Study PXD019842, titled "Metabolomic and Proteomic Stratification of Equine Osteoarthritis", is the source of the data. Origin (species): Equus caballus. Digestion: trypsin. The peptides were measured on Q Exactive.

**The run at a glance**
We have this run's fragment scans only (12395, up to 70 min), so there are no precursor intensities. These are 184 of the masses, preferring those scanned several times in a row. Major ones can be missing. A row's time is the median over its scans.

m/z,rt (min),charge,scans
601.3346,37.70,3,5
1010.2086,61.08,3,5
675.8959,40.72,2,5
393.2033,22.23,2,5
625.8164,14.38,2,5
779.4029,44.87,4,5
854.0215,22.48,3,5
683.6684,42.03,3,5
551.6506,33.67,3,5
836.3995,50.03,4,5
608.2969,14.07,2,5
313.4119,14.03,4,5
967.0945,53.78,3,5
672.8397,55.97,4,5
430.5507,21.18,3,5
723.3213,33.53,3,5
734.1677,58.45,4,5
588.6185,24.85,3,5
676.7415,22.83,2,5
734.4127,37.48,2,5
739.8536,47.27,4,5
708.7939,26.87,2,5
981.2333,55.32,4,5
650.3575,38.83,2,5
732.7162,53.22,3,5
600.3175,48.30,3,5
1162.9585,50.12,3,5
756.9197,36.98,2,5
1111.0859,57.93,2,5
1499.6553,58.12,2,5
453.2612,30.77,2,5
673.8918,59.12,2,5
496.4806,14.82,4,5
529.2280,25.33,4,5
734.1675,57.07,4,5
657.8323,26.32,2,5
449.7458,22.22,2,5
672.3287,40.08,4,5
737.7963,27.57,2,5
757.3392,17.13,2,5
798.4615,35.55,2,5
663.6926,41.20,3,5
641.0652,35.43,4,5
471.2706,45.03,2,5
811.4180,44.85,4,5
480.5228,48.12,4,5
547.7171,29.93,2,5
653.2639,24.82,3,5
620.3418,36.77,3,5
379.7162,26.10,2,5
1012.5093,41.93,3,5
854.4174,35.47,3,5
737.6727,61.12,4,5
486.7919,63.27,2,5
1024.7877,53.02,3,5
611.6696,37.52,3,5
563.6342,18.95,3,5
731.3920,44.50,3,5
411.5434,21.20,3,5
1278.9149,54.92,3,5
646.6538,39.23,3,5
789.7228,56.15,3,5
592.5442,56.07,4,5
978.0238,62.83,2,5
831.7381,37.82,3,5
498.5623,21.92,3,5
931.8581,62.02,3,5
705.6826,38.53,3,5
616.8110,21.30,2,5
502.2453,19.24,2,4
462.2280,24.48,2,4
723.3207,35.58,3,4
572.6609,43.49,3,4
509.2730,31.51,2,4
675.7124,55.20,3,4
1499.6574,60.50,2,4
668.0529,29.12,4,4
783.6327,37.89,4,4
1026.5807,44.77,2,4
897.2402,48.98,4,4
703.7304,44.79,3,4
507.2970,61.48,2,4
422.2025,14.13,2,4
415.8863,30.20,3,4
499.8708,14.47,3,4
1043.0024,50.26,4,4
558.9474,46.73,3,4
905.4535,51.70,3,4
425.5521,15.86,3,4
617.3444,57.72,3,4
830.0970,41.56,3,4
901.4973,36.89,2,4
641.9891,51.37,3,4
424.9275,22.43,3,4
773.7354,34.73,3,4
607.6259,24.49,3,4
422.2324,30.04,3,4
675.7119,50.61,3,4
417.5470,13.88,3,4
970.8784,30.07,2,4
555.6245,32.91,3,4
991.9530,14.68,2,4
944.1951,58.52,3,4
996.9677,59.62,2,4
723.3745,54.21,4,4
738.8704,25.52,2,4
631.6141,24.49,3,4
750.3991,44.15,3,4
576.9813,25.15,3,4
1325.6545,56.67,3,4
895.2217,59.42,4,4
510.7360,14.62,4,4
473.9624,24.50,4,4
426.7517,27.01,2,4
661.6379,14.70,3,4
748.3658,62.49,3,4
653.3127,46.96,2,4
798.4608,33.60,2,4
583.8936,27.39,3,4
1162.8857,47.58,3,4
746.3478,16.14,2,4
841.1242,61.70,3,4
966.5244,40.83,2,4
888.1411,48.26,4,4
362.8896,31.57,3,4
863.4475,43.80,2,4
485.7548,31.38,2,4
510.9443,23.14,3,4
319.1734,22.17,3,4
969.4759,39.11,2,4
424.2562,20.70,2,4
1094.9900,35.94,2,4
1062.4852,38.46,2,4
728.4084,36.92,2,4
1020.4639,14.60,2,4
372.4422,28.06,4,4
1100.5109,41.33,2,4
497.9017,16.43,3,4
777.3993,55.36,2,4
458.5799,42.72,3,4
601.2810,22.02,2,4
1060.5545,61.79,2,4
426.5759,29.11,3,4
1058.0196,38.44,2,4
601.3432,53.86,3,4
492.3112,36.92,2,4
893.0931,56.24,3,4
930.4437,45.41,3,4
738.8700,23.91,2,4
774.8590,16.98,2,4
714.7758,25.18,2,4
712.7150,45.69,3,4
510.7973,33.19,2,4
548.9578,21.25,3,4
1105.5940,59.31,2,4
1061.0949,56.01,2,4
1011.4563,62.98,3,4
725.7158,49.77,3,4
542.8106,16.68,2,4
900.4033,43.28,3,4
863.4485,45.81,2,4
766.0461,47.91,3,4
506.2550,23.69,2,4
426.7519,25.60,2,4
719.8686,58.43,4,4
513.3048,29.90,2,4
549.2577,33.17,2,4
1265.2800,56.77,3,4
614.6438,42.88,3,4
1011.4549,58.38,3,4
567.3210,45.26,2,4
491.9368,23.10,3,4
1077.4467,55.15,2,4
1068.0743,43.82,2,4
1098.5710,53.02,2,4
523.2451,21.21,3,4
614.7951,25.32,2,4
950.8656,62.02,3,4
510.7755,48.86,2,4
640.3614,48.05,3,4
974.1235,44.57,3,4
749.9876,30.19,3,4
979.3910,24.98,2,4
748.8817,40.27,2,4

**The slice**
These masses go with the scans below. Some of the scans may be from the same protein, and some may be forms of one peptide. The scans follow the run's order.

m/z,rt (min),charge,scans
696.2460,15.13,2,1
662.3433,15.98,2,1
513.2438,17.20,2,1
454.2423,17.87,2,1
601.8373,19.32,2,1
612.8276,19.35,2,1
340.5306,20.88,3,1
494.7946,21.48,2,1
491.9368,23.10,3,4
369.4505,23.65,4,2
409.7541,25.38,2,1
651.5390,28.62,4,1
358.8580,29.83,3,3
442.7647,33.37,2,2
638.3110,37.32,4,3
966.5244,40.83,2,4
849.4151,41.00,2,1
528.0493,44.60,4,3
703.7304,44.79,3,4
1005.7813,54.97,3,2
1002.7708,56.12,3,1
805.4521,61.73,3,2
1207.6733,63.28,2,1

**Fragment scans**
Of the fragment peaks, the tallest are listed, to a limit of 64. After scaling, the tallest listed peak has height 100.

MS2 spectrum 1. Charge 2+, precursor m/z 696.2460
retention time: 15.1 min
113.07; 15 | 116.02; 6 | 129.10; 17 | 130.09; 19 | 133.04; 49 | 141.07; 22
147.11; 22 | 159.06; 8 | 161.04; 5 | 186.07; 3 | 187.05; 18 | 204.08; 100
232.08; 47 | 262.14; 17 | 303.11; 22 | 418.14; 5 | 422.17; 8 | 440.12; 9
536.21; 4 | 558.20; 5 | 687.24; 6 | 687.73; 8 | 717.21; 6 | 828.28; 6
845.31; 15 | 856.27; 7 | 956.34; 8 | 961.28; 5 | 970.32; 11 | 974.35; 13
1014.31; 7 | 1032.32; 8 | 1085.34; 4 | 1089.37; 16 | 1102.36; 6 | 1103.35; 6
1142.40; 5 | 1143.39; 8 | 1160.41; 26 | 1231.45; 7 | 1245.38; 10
Interpretation: C(+57.02)AADESAENC(+57.02)DK with a sodium ion in place of a proton (+21.982 Da); the site is not settled (0.90)
Peak labels: 129.10 = y_1-H2O | 130.09 = y_1-NH3 | 133.04 = a_1 | 147.11 = y_1 | 204.08 = a_2 | 232.08 = b_2 | 262.14 = y_2 | 303.11 = b_3 | 418.14 = b_4 | 422.17 = y_3 | 536.21 = y_4 | 687.24 = y_5 | 687.73 = precursor-NH3 2+ | 828.28 = y_7-NH3 | 845.31 = y_7 | 856.27 = b_8 | 956.34 = y_8-H2O | 970.32 = b_9 | 974.35 = y_8 | 1089.37 = y_9 | 1142.40 = y_10-H2O | 1143.39 = y_10-NH3 | 1160.41 = y_10 | 1231.45 = y_11 | 1245.38 = b_11

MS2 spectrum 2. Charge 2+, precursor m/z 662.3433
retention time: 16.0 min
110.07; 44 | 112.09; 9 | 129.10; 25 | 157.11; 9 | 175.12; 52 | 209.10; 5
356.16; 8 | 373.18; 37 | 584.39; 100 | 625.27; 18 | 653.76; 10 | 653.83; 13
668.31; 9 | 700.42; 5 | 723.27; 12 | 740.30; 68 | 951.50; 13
Interpretation: RTDHDDPALKR (0.90)
Peak labels: 110.07 = immonium H | 112.09 = immonium R-NH3 | 157.11 = y_1-H2O | 175.12 = y_1 | 356.16 = b_3-NH3 | 373.18 = b_3 | 584.39 = y_5 | 625.27 = b_5 | 653.83 = precursor-NH3 2+ | 723.27 = b_6-NH3 | 740.30 = b_6 | 951.50 = y_8

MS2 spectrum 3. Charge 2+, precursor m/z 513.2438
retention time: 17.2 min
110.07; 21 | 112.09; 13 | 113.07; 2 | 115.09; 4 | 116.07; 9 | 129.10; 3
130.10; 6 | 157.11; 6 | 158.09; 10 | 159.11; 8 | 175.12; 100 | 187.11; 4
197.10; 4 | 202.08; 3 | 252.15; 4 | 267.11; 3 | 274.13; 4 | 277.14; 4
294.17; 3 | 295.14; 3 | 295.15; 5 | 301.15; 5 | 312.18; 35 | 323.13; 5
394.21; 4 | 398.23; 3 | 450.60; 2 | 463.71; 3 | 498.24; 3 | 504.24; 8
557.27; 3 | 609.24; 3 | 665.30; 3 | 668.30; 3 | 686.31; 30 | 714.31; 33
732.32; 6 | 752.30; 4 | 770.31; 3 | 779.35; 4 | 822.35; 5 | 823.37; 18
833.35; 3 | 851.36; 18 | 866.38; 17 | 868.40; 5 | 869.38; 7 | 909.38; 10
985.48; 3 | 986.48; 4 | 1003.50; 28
Interpretation: VSNVYEHR, carrying a sodium ion in place of a proton (+21.982 Da) at an undetermined site (0.90)
Peak labels: 110.07 = immonium H | 112.09 = immonium R-NH3 | 157.11 = y_1-H2O | 158.09 = y_1-NH3 | 159.11 = a_2 | 175.12 = y_1 | 187.11 = b_2 | 202.08 = int. SN | 294.17 = y_2-H2O | 295.15 = y_2-NH3 | 301.15 = b_3 | 312.18 = y_2 | 463.71 = y_7 2+ | 504.24 = precursor-H2O 2+ | 609.24 = y_4-NH3 | 686.31 = a_6 | 714.31 = b_6 | 822.35 = y_6-NH3 | 823.37 = a_7 | 833.35 = b_7-H2O | 851.36 = b_7 | 909.38 = y_7-NH3

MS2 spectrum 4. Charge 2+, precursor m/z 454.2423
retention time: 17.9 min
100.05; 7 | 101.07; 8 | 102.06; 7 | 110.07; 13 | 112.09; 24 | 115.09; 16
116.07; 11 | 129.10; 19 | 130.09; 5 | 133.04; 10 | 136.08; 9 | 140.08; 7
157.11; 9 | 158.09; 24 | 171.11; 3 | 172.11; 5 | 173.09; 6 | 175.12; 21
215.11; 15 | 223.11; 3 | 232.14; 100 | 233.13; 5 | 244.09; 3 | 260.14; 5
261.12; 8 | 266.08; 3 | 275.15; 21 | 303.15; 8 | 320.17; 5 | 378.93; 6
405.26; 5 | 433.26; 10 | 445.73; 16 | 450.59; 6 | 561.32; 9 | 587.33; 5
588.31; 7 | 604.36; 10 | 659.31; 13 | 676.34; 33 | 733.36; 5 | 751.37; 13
Interpretation: RYLQDGR (0.99)
Peak labels: 101.07 = immonium Q | 112.09 = immonium R-NH3 | 136.08 = immonium Y | 157.11 = y_1-H2O | 158.09 = y_1-NH3 | 175.12 = y_1 | 215.11 = y_2-NH3 | 232.14 = y_2 | 244.09 = int. QD | 303.15 = b_2-NH3 | 320.17 = b_2 | 405.26 = a_3 | 433.26 = b_3 | 445.73 = precursor-NH3 2+ | 561.32 = b_4 | 588.31 = y_5 | 659.31 = b_5-NH3 | 676.34 = b_5 | 733.36 = b_6 | 751.37 = y_6

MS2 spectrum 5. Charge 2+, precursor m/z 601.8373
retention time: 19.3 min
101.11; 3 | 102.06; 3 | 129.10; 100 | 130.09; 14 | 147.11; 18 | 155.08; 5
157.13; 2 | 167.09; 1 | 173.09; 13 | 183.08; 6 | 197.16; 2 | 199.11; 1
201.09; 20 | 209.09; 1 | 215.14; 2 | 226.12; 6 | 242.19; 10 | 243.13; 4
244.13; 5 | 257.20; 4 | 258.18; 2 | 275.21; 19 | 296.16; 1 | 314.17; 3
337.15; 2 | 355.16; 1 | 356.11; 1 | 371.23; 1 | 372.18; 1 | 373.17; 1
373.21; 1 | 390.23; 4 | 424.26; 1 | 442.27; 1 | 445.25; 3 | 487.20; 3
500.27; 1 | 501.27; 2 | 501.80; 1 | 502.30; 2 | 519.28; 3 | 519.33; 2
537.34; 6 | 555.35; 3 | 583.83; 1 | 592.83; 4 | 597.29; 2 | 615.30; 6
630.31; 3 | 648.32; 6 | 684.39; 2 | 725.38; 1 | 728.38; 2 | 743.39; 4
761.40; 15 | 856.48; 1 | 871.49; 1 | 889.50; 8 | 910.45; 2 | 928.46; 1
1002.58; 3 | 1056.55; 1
Interpretation: EALKLEEDKK (0.99)
Peak labels: 101.11 = immonium K | 102.06 = a_1 | 129.10 = y_1-H2O | 130.09 = y_1-NH3 | 147.11 = y_1 | 173.09 = a_2 | 183.08 = b_2-H2O | 201.09 = b_2 | 215.14 = int. LE-CO | 242.19 = int. LK | 243.13 = int. LE | 244.13 = int. DK | 257.20 = y_2-H2O | 258.18 = y_2-NH3 | 275.21 = y_2 | 296.16 = b_3-H2O | 314.17 = b_3 | 355.16 = int. EDK-H2O | 371.23 = int. KLE | 372.18 = int. LEE | 373.17 = int. EDK | 373.21 = y_3-NH3 | 390.23 = y_3 | 424.26 = b_4-H2O | 442.27 = b_4 | 445.25 = y_7 2+ | 487.20 = int. LEED | 500.27 = int. KLEE | 501.27 = y_4-H2O | 501.80 = y_8 2+ | 519.28 = y_4 | 537.34 = b_5-H2O | 555.35 = b_5 | 592.83 = precursor-H2O 2+ | 630.31 = y_5-H2O | 648.32 = y_5 | 684.39 = b_6 | 743.39 = y_6-H2O | 761.40 = y_6 | 871.49 = y_7-H2O | 889.50 = y_7 | 910.45 = b_8-H2O | 928.46 = b_8 | 1002.58 = y_8 | 1056.55 = b_9

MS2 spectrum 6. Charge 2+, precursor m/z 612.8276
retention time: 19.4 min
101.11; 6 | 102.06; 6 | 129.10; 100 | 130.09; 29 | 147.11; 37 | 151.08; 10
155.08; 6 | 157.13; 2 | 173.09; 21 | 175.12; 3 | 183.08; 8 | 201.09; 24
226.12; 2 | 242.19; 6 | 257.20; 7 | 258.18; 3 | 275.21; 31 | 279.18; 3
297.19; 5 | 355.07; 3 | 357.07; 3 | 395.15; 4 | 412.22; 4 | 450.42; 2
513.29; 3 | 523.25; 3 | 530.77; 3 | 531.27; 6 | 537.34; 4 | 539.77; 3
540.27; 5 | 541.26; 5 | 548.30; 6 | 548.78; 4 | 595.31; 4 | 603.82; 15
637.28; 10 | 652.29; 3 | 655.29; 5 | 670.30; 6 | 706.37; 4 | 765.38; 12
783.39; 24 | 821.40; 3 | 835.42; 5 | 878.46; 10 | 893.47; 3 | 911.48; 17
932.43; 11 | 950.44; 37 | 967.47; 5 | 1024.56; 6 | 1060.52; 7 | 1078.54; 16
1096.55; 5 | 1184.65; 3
Relative to scan 5, the neutral mass is about 21.98 Da heavier. Shared peaks include that scan's b_2, y_1 and y_2. Shifted by that mass: scan 5's b_8 to 950.44, b_9 to 1078.54, y_3 to 412.22, y_4 to 541.26, y_5 to 670.30.
Interpretation: EALKLEEDKK, carrying a sodium ion in place of a proton (+21.982 Da) at an undetermined site (0.90)
Peak labels: 101.11 = immonium K | 102.06 = a_1 | 129.10 = y_1-H2O | 130.09 = y_1-NH3 | 147.11 = y_1 | 173.09 = a_2 | 183.08 = b_2-H2O | 201.09 = b_2 | 242.19 = int. LK | 257.20 = y_2-H2O | 258.18 = y_2-NH3 | 275.21 = y_2 | 395.15 = int. ED(+21.98)K | 412.22 = y_3 | 523.25 = y_4-H2O | 530.77 = b_9-H2O 2+ | 537.34 = b_5-H2O | 539.77 = b_9 2+ | 541.26 = y_4 | 548.30 = y_9 2+ | 603.82 = precursor-H2O 2+ | 652.29 = y_5-H2O | 670.30 = y_5 | 765.38 = y_6-H2O | 783.39 = y_6 | 893.47 = y_7-H2O | 911.48 = y_7 | 932.43 = b_8-H2O | 950.44 = b_8 | 1024.56 = y_8 | 1060.52 = b_9-H2O | 1078.54 = b_9

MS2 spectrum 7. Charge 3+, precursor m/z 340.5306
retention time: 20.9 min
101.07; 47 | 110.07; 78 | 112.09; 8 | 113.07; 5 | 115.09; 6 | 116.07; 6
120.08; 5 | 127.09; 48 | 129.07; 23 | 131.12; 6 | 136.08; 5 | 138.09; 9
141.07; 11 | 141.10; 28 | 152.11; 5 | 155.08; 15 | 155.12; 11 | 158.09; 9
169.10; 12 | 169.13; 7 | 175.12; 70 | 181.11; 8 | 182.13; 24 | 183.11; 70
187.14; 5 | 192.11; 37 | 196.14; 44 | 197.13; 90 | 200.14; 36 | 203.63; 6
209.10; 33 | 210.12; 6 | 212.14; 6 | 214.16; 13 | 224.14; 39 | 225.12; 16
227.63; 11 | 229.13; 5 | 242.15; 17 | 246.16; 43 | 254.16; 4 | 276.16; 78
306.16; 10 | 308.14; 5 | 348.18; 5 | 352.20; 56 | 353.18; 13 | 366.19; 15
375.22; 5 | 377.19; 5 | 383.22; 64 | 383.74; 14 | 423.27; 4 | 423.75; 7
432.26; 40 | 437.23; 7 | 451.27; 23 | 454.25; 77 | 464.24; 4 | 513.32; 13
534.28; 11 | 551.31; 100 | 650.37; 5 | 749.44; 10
Interpretation: QLQVPAHAR (0.99)
Peak labels: 101.07 = a_1 | 110.07 = immonium H | 112.09 = immonium R-NH3 | 141.10 = int. PA-CO | 158.09 = y_1-NH3 | 169.10 = int. PA | 169.13 = int. VP-CO | 175.12 = y_1 | 181.11 = int. AH-CO | 192.11 = y_3 2+ | 197.13 = int. VP | 209.10 = int. AH | 214.16 = a_2 | 224.14 = b_2-H2O | 225.12 = b_2-NH3 | 227.63 = y_4 2+ | 229.13 = y_2-NH3 | 242.15 = b_2 | 246.16 = y_2 | 276.16 = y_5 2+ | 306.16 = int. PAH | 352.20 = b_3-H2O | 353.18 = b_3-NH3 | 366.19 = y_3-NH3 | 377.19 = int. PAHA | 383.22 = y_3 | 437.23 = y_4-NH3 | 451.27 = b_4-H2O | 454.25 = y_4 | 534.28 = y_5-NH3 | 551.31 = y_5 | 650.37 = y_6

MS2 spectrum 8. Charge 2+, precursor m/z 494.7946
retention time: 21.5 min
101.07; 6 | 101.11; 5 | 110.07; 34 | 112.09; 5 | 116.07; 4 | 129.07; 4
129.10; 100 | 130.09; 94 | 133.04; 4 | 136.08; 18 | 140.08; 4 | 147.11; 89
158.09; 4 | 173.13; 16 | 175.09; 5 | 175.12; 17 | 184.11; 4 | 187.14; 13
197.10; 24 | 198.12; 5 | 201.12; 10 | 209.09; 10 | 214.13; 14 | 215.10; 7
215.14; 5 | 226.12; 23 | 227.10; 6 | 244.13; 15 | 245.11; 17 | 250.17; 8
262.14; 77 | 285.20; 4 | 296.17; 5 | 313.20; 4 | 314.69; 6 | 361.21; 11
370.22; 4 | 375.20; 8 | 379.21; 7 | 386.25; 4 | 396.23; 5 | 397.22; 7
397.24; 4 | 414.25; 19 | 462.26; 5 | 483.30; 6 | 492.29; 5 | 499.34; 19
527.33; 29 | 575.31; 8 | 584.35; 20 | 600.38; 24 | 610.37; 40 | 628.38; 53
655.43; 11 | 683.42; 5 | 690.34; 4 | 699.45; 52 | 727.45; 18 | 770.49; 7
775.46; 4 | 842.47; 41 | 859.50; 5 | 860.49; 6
Interpretation: GRVTITVDK (0.99)
Peak labels: 101.11 = immonium K | 112.09 = immonium R-NH3 | 129.10 = y_1-H2O | 130.09 = y_1-NH3 | 147.11 = y_1 | 173.13 = int. VT-CO | 187.14 = int. TI-CO | 197.10 = b_2-NH3 | 201.12 = int. VT | 214.13 = b_2 | 215.10 = int. VD | 215.14 = int. TI | 244.13 = y_2-H2O | 245.11 = y_2-NH3 | 262.14 = y_2 | 285.20 = a_3 | 296.17 = b_3-NH3 | 313.20 = b_3 | 314.69 = b_6 2+ | 361.21 = y_3 | 386.25 = a_4 | 396.23 = b_4-H2O | 397.22 = b_4-NH3 | 414.25 = b_4 | 462.26 = y_4 | 499.34 = a_5 | 527.33 = b_5 | 600.38 = a_6 | 610.37 = b_6-H2O | 628.38 = b_6 | 699.45 = a_7 | 727.45 = b_7 | 775.46 = y_7 | 842.47 = b_8

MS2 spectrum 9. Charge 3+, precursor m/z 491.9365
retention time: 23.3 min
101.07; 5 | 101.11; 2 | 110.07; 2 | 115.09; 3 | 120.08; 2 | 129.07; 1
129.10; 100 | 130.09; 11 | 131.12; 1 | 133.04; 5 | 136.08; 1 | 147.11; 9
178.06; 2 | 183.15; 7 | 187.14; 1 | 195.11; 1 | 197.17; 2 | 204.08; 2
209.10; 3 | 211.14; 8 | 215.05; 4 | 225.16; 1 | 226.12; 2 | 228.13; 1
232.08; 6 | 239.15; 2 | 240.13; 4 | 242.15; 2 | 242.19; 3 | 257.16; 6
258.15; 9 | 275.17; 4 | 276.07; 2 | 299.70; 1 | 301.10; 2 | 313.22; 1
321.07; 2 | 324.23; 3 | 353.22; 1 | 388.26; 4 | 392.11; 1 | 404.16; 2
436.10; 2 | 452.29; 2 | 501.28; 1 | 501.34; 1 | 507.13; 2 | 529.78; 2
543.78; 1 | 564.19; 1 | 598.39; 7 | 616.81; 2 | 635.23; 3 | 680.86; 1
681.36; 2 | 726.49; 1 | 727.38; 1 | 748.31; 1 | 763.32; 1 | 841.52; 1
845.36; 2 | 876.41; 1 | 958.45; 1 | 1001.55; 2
Interpretation: LKAC(+57.02)C(+57.02)DKPLLQK (0.99)
Peak labels: 101.07 = immonium Q | 101.11 = immonium K | 129.10 = y_1-H2O | 130.09 = y_1-NH3 | 133.04 = immonium C(cam) | 147.11 = y_1 | 225.16 = b_2-NH3 | 242.19 = b_2 | 257.16 = y_2-H2O | 258.15 = y_2-NH3 | 275.17 = y_2 | 299.70 = y_5 2+ | 313.22 = b_3 | 324.23 = int. PLL | 388.26 = y_3 | 392.11 = int. AC(+57.02)C(+57.02) | 404.16 = int. C(+57.02)DK | 436.10 = int. C(+57.02)C(+57.02)D | 452.29 = int. PLLQ | 501.28 = y_8 2+ | 501.34 = y_4 | 507.13 = int. AC(+57.02)C(+57.02)D | 543.78 = b_9 2+ | 564.19 = int. C(+57.02)C(+57.02)DK | 598.39 = y_5 | 616.81 = y_10 2+ | 680.86 = y_11 2+ | 681.36 = y_11 2+ isotope | 726.49 = y_6 | 748.31 = b_6 | 841.52 = y_7 | 876.41 = b_7 | 1001.55 = y_8

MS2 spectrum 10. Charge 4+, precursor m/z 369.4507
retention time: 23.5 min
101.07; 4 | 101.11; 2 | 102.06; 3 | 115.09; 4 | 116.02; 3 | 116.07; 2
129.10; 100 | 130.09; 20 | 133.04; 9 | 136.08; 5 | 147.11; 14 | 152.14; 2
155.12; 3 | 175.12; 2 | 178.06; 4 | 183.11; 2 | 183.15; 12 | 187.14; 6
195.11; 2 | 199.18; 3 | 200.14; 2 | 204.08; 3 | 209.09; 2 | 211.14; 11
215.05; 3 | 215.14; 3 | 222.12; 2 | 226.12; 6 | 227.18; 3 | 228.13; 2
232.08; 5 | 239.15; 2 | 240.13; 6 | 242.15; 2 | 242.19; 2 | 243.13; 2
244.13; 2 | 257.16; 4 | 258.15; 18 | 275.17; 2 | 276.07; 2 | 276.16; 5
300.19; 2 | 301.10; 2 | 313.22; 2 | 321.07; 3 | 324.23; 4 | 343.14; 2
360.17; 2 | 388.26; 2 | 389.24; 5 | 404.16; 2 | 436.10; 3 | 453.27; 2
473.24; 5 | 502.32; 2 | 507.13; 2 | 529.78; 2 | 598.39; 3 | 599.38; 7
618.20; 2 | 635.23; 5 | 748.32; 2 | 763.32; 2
Relative to scan 9, this peptide measures about 0.99 Da heavier. Recurring here: that scan's b_2, b_3, b_6 and y_1. Shifted by that mass, divided by the ion's charge: that scan's y_2 to 276.16, y_3 to 389.24, y_4 to 502.32, y_5 to 599.38, y_5 2+ to 300.19.
Interpretation: LKAC(+57.02)C(+57.02)DKPLLQ(+0.98)K (0.90)
Peak labels: 101.11 = immonium K | 129.10 = y_1-H2O | 130.09 = y_1-NH3 | 133.04 = immonium C(cam) | 147.11 = y_1 | 242.19 = b_2 | 258.15 = y_2-H2O | 276.16 = y_2 | 300.19 = y_5 2+ | 313.22 = b_3 | 389.24 = y_3 | 502.32 = y_4 | 599.38 = y_5 | 748.32 = b_6

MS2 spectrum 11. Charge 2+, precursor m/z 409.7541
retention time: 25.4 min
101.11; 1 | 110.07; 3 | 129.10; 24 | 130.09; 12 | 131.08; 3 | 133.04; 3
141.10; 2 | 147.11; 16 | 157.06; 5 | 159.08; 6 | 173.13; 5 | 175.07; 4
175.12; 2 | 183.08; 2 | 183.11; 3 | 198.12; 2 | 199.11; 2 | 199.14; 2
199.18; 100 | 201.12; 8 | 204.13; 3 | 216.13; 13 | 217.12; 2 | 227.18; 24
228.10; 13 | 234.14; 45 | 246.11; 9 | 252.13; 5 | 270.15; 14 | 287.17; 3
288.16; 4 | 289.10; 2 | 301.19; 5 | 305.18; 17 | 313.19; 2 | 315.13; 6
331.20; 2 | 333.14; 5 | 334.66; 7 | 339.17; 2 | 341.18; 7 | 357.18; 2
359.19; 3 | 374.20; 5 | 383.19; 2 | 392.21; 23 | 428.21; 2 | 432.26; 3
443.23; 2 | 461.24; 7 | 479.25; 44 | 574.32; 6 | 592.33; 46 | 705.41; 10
Interpretation: LLISSASK (0.99)
Peak labels: 101.11 = immonium K | 129.10 = y_1-H2O | 130.09 = y_1-NH3 | 131.08 = int. SA-CO | 147.11 = y_1 | 157.06 = int. SS-H2O | 159.08 = int. SA | 173.13 = int. IS-CO | 175.07 = int. SS | 183.11 = int. IS-H2O | 199.18 = a_2 | 201.12 = int. IS | 216.13 = y_2-H2O | 217.12 = y_2-NH3 | 227.18 = b_2 | 228.10 = int. SSA-H2O | 234.14 = y_2 | 246.11 = int. SSA | 287.17 = y_3-H2O | 288.16 = y_3-NH3 | 305.18 = y_3 | 333.14 = int. SSAS | 359.19 = int. ISSA | 374.20 = y_4-H2O | 392.21 = y_4 | 461.24 = y_5-H2O | 479.25 = y_5 | 574.32 = y_6-H2O | 592.33 = y_6 | 705.41 = y_7

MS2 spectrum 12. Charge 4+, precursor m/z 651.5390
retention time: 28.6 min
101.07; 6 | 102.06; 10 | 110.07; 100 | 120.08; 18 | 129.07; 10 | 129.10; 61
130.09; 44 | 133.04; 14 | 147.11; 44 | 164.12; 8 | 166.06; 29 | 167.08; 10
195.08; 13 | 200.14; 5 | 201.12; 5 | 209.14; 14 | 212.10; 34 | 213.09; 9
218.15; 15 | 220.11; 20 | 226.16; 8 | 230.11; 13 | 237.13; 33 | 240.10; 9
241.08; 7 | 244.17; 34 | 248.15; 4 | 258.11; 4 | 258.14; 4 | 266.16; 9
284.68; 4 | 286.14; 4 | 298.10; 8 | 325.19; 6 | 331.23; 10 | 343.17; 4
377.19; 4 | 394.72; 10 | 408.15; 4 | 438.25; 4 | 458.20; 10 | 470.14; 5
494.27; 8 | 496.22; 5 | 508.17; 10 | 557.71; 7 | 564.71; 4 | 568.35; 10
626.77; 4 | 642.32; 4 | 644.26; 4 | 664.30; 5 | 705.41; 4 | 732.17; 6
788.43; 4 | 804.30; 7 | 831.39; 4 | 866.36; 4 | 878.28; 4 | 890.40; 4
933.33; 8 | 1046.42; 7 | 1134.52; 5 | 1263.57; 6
Interpretation: VHKEC(+47.98)C(+57.02)HGDLLEC(+57.02)ADDRADLAK (0.85)
Peak labels: 102.06 = immonium E | 110.07 = immonium H | 129.10 = y_1-H2O | 130.09 = y_1-NH3 | 133.04 = immonium C(cam) | 147.11 = y_1 | 200.14 = y_2-H2O | 201.12 = y_2-NH3 | 209.14 = a_2 | 218.15 = y_2 | 237.13 = b_2 | 258.14 = int. KE | 266.16 = int. HK | 286.14 = int. GDL | 298.10 = int. C(+57.02)H | 331.23 = y_3 | 343.17 = int. DRA | 394.72 = y_7 2+ | 458.20 = int. ADDR | 470.14 = int. C(+57.02)HGD | 494.27 = b_4 | 557.71 = b_9 2+ | 626.77 = y_21 4+ | 788.43 = y_7 | 831.39 = y_15 2+ | 1134.52 = y_10 | 1263.57 = y_11

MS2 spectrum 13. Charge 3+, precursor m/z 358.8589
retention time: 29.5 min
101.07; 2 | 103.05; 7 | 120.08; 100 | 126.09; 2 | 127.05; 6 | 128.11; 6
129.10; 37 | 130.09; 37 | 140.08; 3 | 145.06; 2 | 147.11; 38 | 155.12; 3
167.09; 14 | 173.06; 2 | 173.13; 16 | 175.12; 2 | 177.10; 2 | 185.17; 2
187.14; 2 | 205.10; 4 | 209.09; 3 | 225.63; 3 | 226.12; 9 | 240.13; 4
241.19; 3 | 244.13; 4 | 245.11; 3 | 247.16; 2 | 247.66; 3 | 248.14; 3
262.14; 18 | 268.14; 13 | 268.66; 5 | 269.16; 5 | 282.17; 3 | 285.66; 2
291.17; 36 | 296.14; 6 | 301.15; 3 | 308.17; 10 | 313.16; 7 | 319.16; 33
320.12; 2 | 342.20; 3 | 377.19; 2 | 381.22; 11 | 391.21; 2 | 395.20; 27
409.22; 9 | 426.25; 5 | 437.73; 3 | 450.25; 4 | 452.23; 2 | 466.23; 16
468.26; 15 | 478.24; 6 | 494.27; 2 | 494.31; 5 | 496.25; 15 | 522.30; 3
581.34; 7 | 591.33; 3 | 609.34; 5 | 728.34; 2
Interpretation: (+57.02)-SLHTLFGDK (0.55); alternatively SLH(+57.02)TLFGDK (0.15)
The peaks do not settle the modification site.
Peak labels, taking the likeliest candidate: 120.08 = immonium F | 129.10 = y_1-H2O | 130.09 = y_1-NH3 | 145.06 = b_1 | 147.11 = y_1 | 173.06 = int. GD | 177.10 = int. FG-CO | 205.10 = int. FG | 240.13 = b_2-H2O | 244.13 = y_2-H2O | 245.11 = y_2-NH3 | 262.14 = y_2 | 301.15 = y_3-H2O | 319.16 = y_3 | 320.12 = int. FGD | 377.19 = b_3-H2O | 395.20 = b_3 | 466.23 = y_4 | 468.26 = a_4 | 478.24 = b_4-H2O | 496.25 = b_4 | 581.34 = a_5 | 591.33 = b_5-H2O | 609.34 = b_5

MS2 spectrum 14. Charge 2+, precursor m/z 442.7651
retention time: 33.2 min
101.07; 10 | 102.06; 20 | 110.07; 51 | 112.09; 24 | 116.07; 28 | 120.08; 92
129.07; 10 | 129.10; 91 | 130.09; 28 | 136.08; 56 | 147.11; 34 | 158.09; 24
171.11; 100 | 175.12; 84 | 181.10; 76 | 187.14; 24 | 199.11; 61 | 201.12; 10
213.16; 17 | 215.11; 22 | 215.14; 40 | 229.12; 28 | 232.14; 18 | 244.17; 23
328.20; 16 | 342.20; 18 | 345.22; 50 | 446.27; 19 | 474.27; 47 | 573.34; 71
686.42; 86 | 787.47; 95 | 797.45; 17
Interpretation: PTLVEIGR (0.99)
Peak labels: 102.06 = immonium E | 112.09 = immonium R-NH3 | 158.09 = y_1-NH3 | 171.11 = a_2 | 175.12 = y_1 | 181.10 = b_2-H2O | 187.14 = int. TL-CO | 199.11 = b_2 | 201.12 = int. VE-CO | 213.16 = int. LV | 215.11 = y_2-NH3 | 215.14 = int. TL | 229.12 = int. VE | 232.14 = y_2 | 328.20 = y_3-NH3 | 342.20 = int. LVE | 345.22 = y_3 | 474.27 = y_4 | 573.34 = y_5 | 686.42 = y_6 | 787.47 = y_7

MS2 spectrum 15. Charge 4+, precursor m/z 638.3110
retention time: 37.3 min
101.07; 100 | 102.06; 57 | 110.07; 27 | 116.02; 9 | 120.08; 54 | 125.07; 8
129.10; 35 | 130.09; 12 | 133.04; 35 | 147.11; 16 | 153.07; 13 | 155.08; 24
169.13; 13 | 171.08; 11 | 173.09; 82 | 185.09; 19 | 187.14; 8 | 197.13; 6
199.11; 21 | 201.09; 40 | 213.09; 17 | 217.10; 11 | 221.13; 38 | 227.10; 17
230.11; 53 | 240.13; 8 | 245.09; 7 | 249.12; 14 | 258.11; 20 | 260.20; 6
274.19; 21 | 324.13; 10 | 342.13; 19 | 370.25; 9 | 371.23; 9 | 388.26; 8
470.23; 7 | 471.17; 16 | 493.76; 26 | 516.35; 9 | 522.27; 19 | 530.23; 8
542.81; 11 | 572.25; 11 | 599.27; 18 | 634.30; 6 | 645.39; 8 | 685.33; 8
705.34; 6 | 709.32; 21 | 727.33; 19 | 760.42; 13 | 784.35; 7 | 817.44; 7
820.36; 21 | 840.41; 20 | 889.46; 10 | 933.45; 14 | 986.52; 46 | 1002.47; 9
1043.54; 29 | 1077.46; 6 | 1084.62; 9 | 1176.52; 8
Interpretation: (+57.02)-AETFTFHADIC(+57.02)TLPEDEKQIK (0.35); alternatively AETFTFH(+57.02)ADIC(+57.02)TLPEDEKQIK (0.20); alternatively AE(+57.02)TFTFHADIC(+57.02)TLPEDEKQIK (0.05)
The peaks do not settle the modification site.
Peak labels, taking the likeliest candidate: 101.07 = a_1 | 102.06 = immonium E | 110.07 = immonium H | 120.08 = immonium F | 129.10 = y_1-H2O | 130.09 = y_1-NH3 | 133.04 = immonium C(cam) | 147.11 = y_1 | 230.11 = a_2 | 258.11 = b_2 | 260.20 = y_2 | 324.13 = int. HAD | 342.13 = int. PED | 370.25 = y_3-H2O | 371.23 = y_3-NH3 | 388.26 = y_3 | 471.17 = int. PEDE | 493.76 = y_8 2+ | 516.35 = y_4 | 530.23 = b_9-H2O 2+ | 599.27 = int. PEDEK | 645.39 = y_5 | 727.33 = int. PEDEKQ | 760.42 = y_6 | 889.46 = y_7 | 986.52 = y_8 | 1077.46 = b_9

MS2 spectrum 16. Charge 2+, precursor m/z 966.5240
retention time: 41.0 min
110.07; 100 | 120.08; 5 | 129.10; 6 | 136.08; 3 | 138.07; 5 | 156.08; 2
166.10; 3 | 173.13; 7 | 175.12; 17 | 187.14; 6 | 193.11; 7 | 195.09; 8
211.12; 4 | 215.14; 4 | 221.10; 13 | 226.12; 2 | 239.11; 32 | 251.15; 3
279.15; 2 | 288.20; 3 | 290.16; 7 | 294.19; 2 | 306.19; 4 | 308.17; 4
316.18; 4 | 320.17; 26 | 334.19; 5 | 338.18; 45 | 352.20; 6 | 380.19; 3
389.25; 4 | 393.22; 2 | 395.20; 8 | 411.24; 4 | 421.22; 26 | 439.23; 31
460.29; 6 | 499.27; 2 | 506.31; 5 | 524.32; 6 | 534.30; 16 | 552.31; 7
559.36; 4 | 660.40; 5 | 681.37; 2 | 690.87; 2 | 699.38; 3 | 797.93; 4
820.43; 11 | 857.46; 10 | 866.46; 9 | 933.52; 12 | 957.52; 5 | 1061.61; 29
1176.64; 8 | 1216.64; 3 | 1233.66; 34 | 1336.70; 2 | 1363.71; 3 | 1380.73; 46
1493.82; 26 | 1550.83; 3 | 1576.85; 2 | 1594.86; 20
Interpretation: SLHTLFGDKLC(+57.02)TVATLR (0.99)
Peak labels: 110.07 = immonium H | 120.08 = immonium F | 173.13 = a_2 | 175.12 = y_1 | 187.14 = int. TL-CO | 211.12 = int. HT-CO | 215.14 = int. TL | 221.10 = int. HT-H2O | 239.11 = int. HT | 251.15 = int. LH | 288.20 = y_2 | 320.17 = b_3-H2O | 334.19 = int. LHT-H2O | 338.18 = b_3 | 352.20 = int. LHT | 389.25 = y_3 | 411.24 = a_4 | 421.22 = b_4-H2O | 439.23 = b_4 | 460.29 = y_4 | 499.27 = int. HTLF | 524.32 = a_5 | 534.30 = b_5-H2O | 552.31 = b_5 | 559.36 = y_5 | 660.40 = y_6 | 681.37 = b_6-H2O | 690.87 = y_12 2+ | 699.38 = b_6 | 797.93 = y_14 2+ | 820.43 = y_7 | 857.46 = y_15-H2O 2+ | 866.46 = y_15 2+ | 933.52 = y_8 | 957.52 = precursor-H2O 2+ | 1061.61 = y_9 | 1176.64 = y_10 | 1216.64 = y_11-NH3 | 1233.66 = y_11 | 1363.71 = y_12-NH3 | 1380.73 = y_12 | 1493.82 = y_13 | 1576.85 = y_14-H2O | 1594.86 = y_14

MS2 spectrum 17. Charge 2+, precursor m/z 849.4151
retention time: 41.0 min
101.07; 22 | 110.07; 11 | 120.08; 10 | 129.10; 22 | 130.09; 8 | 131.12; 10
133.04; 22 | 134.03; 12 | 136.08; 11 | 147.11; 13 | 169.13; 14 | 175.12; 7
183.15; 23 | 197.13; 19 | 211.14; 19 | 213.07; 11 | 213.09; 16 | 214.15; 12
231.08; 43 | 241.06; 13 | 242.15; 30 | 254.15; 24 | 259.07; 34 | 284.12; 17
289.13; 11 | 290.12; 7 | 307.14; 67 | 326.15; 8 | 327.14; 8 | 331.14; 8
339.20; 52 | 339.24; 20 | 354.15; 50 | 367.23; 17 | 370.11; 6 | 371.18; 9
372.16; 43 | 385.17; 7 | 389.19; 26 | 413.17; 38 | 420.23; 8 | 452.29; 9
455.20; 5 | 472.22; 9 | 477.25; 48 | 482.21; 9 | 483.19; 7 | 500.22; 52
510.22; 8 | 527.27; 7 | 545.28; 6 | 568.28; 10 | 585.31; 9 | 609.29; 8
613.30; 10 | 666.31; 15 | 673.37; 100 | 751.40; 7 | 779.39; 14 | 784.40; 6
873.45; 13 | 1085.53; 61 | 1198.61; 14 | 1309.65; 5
Interpretation: unknown

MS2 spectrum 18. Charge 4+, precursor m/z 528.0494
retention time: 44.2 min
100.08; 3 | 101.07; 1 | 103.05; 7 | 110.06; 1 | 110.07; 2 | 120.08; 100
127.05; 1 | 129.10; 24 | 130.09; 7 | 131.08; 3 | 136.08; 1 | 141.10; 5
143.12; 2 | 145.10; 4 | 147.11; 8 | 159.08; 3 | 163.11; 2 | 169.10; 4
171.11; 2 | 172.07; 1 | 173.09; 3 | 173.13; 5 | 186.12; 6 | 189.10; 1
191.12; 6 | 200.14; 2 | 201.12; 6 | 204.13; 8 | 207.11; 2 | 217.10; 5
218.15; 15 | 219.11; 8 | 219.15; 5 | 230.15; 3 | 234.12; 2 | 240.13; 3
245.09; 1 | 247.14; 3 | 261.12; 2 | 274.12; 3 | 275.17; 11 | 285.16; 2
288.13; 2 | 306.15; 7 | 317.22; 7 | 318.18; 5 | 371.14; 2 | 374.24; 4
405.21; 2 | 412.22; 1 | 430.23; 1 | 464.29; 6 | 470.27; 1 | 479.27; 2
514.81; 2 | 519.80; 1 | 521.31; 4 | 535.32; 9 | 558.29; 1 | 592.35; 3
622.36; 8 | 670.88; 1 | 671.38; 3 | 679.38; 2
Interpretation: ATKEQLK(+57.02)TVLGNFSAFVAK (0.70)
Peak labels: 101.07 = immonium Q | 120.08 = immonium F | 129.10 = y_1-H2O | 130.09 = y_1-NH3 | 131.08 = int. SA-CO | 143.12 = int. LG-CO | 145.10 = a_2 | 147.11 = y_1 | 159.08 = int. SA | 171.11 = int. LG | 172.07 = int. GN | 173.09 = b_2 | 191.12 = int. AF-CO | 200.14 = y_2-H2O | 201.12 = y_2-NH3 | 218.15 = y_2 | 219.11 = int. AF | 219.15 = int. FV-CO | 230.15 = int. TK | 247.14 = int. FV | 285.16 = int. LGN | 288.13 = int. FSA-H2O | 306.15 = int. FSA | 317.22 = y_3 | 318.18 = int. AFV | 405.21 = int. SAFV | 412.22 = b_4-H2O | 430.23 = b_4 | 464.29 = y_4 | 470.27 = b_8-H2O 2+ | 479.27 = b_8 2+ | 519.80 = b_9-H2O 2+ | 535.32 = y_5 | 558.29 = b_5 | 622.36 = y_6 | 670.88 = b_12 2+ | 671.38 = b_6

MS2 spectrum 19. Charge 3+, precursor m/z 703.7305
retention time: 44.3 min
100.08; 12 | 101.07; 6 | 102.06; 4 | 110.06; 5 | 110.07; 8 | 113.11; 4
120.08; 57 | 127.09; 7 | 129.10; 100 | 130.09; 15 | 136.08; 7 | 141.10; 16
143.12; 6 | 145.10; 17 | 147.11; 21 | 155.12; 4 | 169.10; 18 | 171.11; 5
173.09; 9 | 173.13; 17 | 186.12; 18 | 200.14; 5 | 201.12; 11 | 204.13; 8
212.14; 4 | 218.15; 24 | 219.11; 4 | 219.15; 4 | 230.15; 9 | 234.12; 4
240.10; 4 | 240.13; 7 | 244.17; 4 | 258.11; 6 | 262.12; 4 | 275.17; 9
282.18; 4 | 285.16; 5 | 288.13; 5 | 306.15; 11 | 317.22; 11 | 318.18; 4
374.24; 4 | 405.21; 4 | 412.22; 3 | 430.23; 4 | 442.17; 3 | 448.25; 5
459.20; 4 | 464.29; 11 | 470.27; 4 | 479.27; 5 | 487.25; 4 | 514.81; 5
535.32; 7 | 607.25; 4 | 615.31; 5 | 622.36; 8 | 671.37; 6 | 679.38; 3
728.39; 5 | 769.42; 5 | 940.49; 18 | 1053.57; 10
Interpretation: (+57.02)-ATKEQLKTVLGNFSAFVAK (0.35); alternatively ATK(+57.02)EQLKTVLGNFSAFVAK (0.15); alternatively ATKE(+57.02)QLKTVLGNFSAFVAK (0.15); alternatively ATKEQLK(+57.02)TVLGNFSAFVAK (0.05)
The peaks do not settle the modification site.
Peak labels, taking the likeliest candidate: 101.07 = a_1 | 102.06 = immonium E | 120.08 = immonium F | 129.10 = y_1-H2O | 130.09 = y_1-NH3 | 147.11 = y_1 | 200.14 = y_2-H2O | 201.12 = y_2-NH3 | 218.15 = y_2 | 285.16 = int. LGN | 288.13 = int. FSA-H2O | 306.15 = int. FSA | 317.22 = y_3 | 318.18 = int. AFV | 405.21 = int. SAFV | 464.29 = y_4 | 470.27 = b_8-H2O 2+ | 479.27 = b_8 2+ | 487.25 = b_4 | 535.32 = y_5 | 615.31 = b_5 | 622.36 = y_6 | 728.39 = b_6 | 769.42 = y_7 | 940.49 = y_9 | 1053.57 = y_10

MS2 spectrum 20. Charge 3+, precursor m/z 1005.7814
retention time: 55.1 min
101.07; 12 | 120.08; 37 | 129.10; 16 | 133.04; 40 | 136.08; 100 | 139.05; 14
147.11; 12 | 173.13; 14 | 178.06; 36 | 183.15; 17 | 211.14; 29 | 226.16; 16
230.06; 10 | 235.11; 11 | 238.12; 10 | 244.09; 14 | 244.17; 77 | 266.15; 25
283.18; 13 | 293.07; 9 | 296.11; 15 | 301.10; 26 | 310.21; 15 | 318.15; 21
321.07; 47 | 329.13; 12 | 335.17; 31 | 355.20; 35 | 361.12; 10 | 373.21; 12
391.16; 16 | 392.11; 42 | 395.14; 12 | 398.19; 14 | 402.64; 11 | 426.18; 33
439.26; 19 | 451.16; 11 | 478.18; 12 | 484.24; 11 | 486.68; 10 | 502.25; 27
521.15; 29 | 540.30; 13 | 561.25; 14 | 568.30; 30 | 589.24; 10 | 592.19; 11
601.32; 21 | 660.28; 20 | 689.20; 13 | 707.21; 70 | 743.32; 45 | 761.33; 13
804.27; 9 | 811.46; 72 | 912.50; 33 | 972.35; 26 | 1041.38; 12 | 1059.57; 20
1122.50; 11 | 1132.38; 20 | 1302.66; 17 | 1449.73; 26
Interpretation: C(+57.02)C(+57.02)AEADPPAC(+57.02)YATVFDQFTPLVEEPK (0.99)
Peak labels: 101.07 = immonium Q | 120.08 = immonium F | 129.10 = y_1-H2O | 133.04 = a_1 | 136.08 = immonium Y | 147.11 = y_1 | 183.15 = int. PL-CO | 211.14 = int. PL | 226.16 = y_2-H2O | 235.11 = int. YA | 244.09 = int. DQ | 244.17 = y_2 | 266.15 = int. PPA | 293.07 = a_2 | 310.21 = int. PLV | 321.07 = b_2 | 329.13 = int. PAC(+57.02) | 355.20 = y_3-H2O | 361.12 = int. C(+57.02)AE | 373.21 = y_3 | 391.16 = int. FDQ | 392.11 = b_3 | 395.14 = int. AC(+57.02)Y | 426.18 = int. PPAC(+57.02) | 439.26 = int. PLVE | 484.24 = y_4-H2O | 502.25 = y_4 | 521.15 = b_4 | 568.30 = int. PLVEE | 589.24 = int. PPAC(+57.02)Y | 592.19 = b_5 | 601.32 = y_5 | 660.28 = int. PPAC(+57.02)YA | 689.20 = b_6-H2O | 707.21 = b_6 | 804.27 = b_7 | 811.46 = y_7 | 912.50 = y_8 | 972.35 = b_9 | 1059.57 = y_9 | 1132.38 = b_10 | 1302.66 = y_11 | 1449.73 = y_12

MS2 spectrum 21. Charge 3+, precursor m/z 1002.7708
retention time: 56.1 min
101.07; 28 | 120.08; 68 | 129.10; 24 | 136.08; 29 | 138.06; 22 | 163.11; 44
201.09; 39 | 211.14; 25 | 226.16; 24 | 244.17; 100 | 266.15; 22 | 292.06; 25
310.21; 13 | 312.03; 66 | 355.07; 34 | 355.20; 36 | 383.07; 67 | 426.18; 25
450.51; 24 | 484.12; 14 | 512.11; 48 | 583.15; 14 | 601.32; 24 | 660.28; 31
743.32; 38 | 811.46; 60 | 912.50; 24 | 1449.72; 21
Interpretation: C(+47.98)C(+57.02)AEADPPAC(+57.02)YATVFDQFTPLVEEPK (0.40)
Peak labels: 101.07 = immonium Q | 120.08 = immonium F | 129.10 = y_1-H2O | 136.08 = immonium Y | 201.09 = int. AE | 211.14 = int. PL | 226.16 = y_2-H2O | 244.17 = y_2 | 266.15 = int. PPA | 310.21 = int. PLV | 312.03 = b_2 | 355.07 = a_3 | 355.20 = y_3-H2O | 383.07 = b_3 | 426.18 = int. PPAC(+57.02) | 484.12 = a_4 | 512.11 = b_4 | 583.15 = b_5 | 601.32 = y_5 | 660.28 = int. PPAC(+57.02)YA | 811.46 = y_7 | 912.50 = y_8 | 1449.72 = y_12

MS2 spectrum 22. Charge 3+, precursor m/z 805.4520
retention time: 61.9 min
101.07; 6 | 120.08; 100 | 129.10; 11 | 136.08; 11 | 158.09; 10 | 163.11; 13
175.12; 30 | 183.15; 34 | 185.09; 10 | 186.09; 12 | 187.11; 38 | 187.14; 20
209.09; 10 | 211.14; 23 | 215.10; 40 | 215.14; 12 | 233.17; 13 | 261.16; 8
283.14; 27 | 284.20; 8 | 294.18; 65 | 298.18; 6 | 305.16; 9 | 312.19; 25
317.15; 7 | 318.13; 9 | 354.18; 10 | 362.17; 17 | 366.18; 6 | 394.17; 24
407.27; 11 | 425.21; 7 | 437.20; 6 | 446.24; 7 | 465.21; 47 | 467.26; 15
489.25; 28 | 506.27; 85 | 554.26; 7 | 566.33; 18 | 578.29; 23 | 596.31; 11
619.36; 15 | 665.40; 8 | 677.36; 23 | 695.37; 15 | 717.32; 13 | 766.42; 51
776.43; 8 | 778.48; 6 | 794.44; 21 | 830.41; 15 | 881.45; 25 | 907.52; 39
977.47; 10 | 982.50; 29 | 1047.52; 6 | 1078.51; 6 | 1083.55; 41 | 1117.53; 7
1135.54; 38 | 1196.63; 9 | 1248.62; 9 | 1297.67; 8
Interpretation: EPGQALVVLPLTITTDFIPSFR (0.99)
Peak labels: 101.07 = immonium Q | 120.08 = immonium F | 158.09 = y_1-NH3 | 175.12 = y_1 | 183.15 = int. LP-CO | 185.09 = int. PS | 186.09 = int. GQ | 187.14 = int. LT-CO | 209.09 = b_2-H2O | 211.14 = int. LP | 215.14 = int. LT | 233.17 = int. FI-CO | 261.16 = int. FI | 283.14 = int. PGQ | 284.20 = int. ALV | 294.18 = int. PLT-H2O | 298.18 = int. IPS | 305.16 = y_2-NH3 | 312.19 = int. PLT | 318.13 = int. TTD | 354.18 = int. PGQA | 394.17 = b_4-H2O | 465.21 = b_5-H2O | 467.26 = int. PGQAL | 489.25 = y_4-NH3 | 506.27 = y_4 | 566.33 = int. PGQALV | 578.29 = b_6-H2O | 596.31 = b_6 | 619.36 = y_5 | 677.36 = b_7-H2O | 695.37 = b_7 | 766.42 = y_6 | 776.43 = b_8-H2O | 794.44 = b_8 | 881.45 = y_7 | 907.52 = b_9 | 982.50 = y_8 | 1083.55 = y_9 | 1196.63 = y_10 | 1297.67 = y_11

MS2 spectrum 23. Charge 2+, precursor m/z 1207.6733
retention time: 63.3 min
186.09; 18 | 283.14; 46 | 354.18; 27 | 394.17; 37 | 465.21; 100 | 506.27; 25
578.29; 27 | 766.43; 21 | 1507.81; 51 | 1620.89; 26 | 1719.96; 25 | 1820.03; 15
Interpretation: EPGQALVVLPLTITTDFIPSFR (0.60)
Peak labels: 186.09 = int. GQ | 283.14 = int. PGQ | 354.18 = int. PGQA | 394.17 = b_4-H2O | 465.21 = b_5-H2O | 506.27 = y_4 | 578.29 = b_6-H2O | 766.43 = y_6 | 1507.81 = y_13 | 1620.89 = y_14 | 1719.96 = y_15

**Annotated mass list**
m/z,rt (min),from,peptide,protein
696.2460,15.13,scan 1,"C(+57.02)AADESAENC(+57.02)DK and a sodium ion in place of a proton (+21.982 Da), position not fixed by the fragments",ALB
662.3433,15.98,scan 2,RTDHDDPALKR,CILP2
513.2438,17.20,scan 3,"VSNVYEHR, carrying a sodium ion in place of a proton (+21.982 Da) at an undetermined site",FETUB
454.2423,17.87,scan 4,RYLQDGR,AZGP1
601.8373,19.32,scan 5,EALKLEEDKK,Complement C3 (A0A9L0RG95)
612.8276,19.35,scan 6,EALKLEEDKK + a sodium ion in place of a proton (+21.982 Da) (site open),Complement C3 (A0A9L0RG95)
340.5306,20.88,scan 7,QLQVPAHAR,CFB
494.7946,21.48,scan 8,GRVTITVDK,Ig-like domain-containing protein (A0A3Q2H306)
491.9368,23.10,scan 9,LKAC(+57.02)C(+57.02)DKPLLQK,ALB
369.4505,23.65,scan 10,LKAC(+57.02)C(+57.02)DKPLLQ(+0.98)K,ALB
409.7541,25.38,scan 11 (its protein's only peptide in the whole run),LLISSASK,Ig-like domain-containing protein (A0A3Q2H8M4) (rests on one peptide)
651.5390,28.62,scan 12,VHKEC(+47.98)C(+57.02)HGDLLEC(+57.02)ADDRADLAK,ALB
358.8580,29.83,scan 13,(+57.02)-SLHTLFGDK (uncertain),"ALB, if the peptide is right"
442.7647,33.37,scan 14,PTLVEIGR,ALB
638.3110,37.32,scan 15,(+57.02)-AETFTFHADIC(+57.02)TLPEDEKQIK (only a guess),"ALB, if the peptide is right"
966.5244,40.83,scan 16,SLHTLFGDKLC(+57.02)TVATLR,ALB
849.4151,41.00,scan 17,unknown,-
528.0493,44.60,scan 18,ATKEQLK(+57.02)TVLGNFSAFVAK (uncertain),"ALB, if the peptide is right"
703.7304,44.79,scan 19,(+57.02)-ATKEQLKTVLGNFSAFVAK (only a guess),"ALB, if the peptide is right"
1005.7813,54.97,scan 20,C(+57.02)C(+57.02)AEADPPAC(+57.02)YATVFDQFTPLVEEPK,a variant or close relative of ALB
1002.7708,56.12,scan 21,C(+47.98)C(+57.02)AEADPPAC(+57.02)YATVFDQFTPLVEEPK (only a guess),"a variant or close relative of ALB, if the peptide is right"
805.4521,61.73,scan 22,EPGQALVVLPLTITTDFIPSFR,Complement C3 (A0A9L0RG95)
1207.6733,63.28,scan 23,EPGQALVVLPLTITTDFIPSFR (uncertain),"Complement C3 (A0A9L0RG95), if the peptide is right"

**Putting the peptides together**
- Scans 1, 9, 10, 12, 14, 16 and 20: 6 peptides of Albumin (ALB, P35747) or of its close relatives. Scans 13, 15, 18, 19 and 21 may belong here too.
- Scans 5, 6 and 22: 2 peptides of Complement C3 (C3, A0A9L0RG95). These scans cover residues 581-602 and 1665-1674 of its 1736 residues. Scan 23 may belong here too.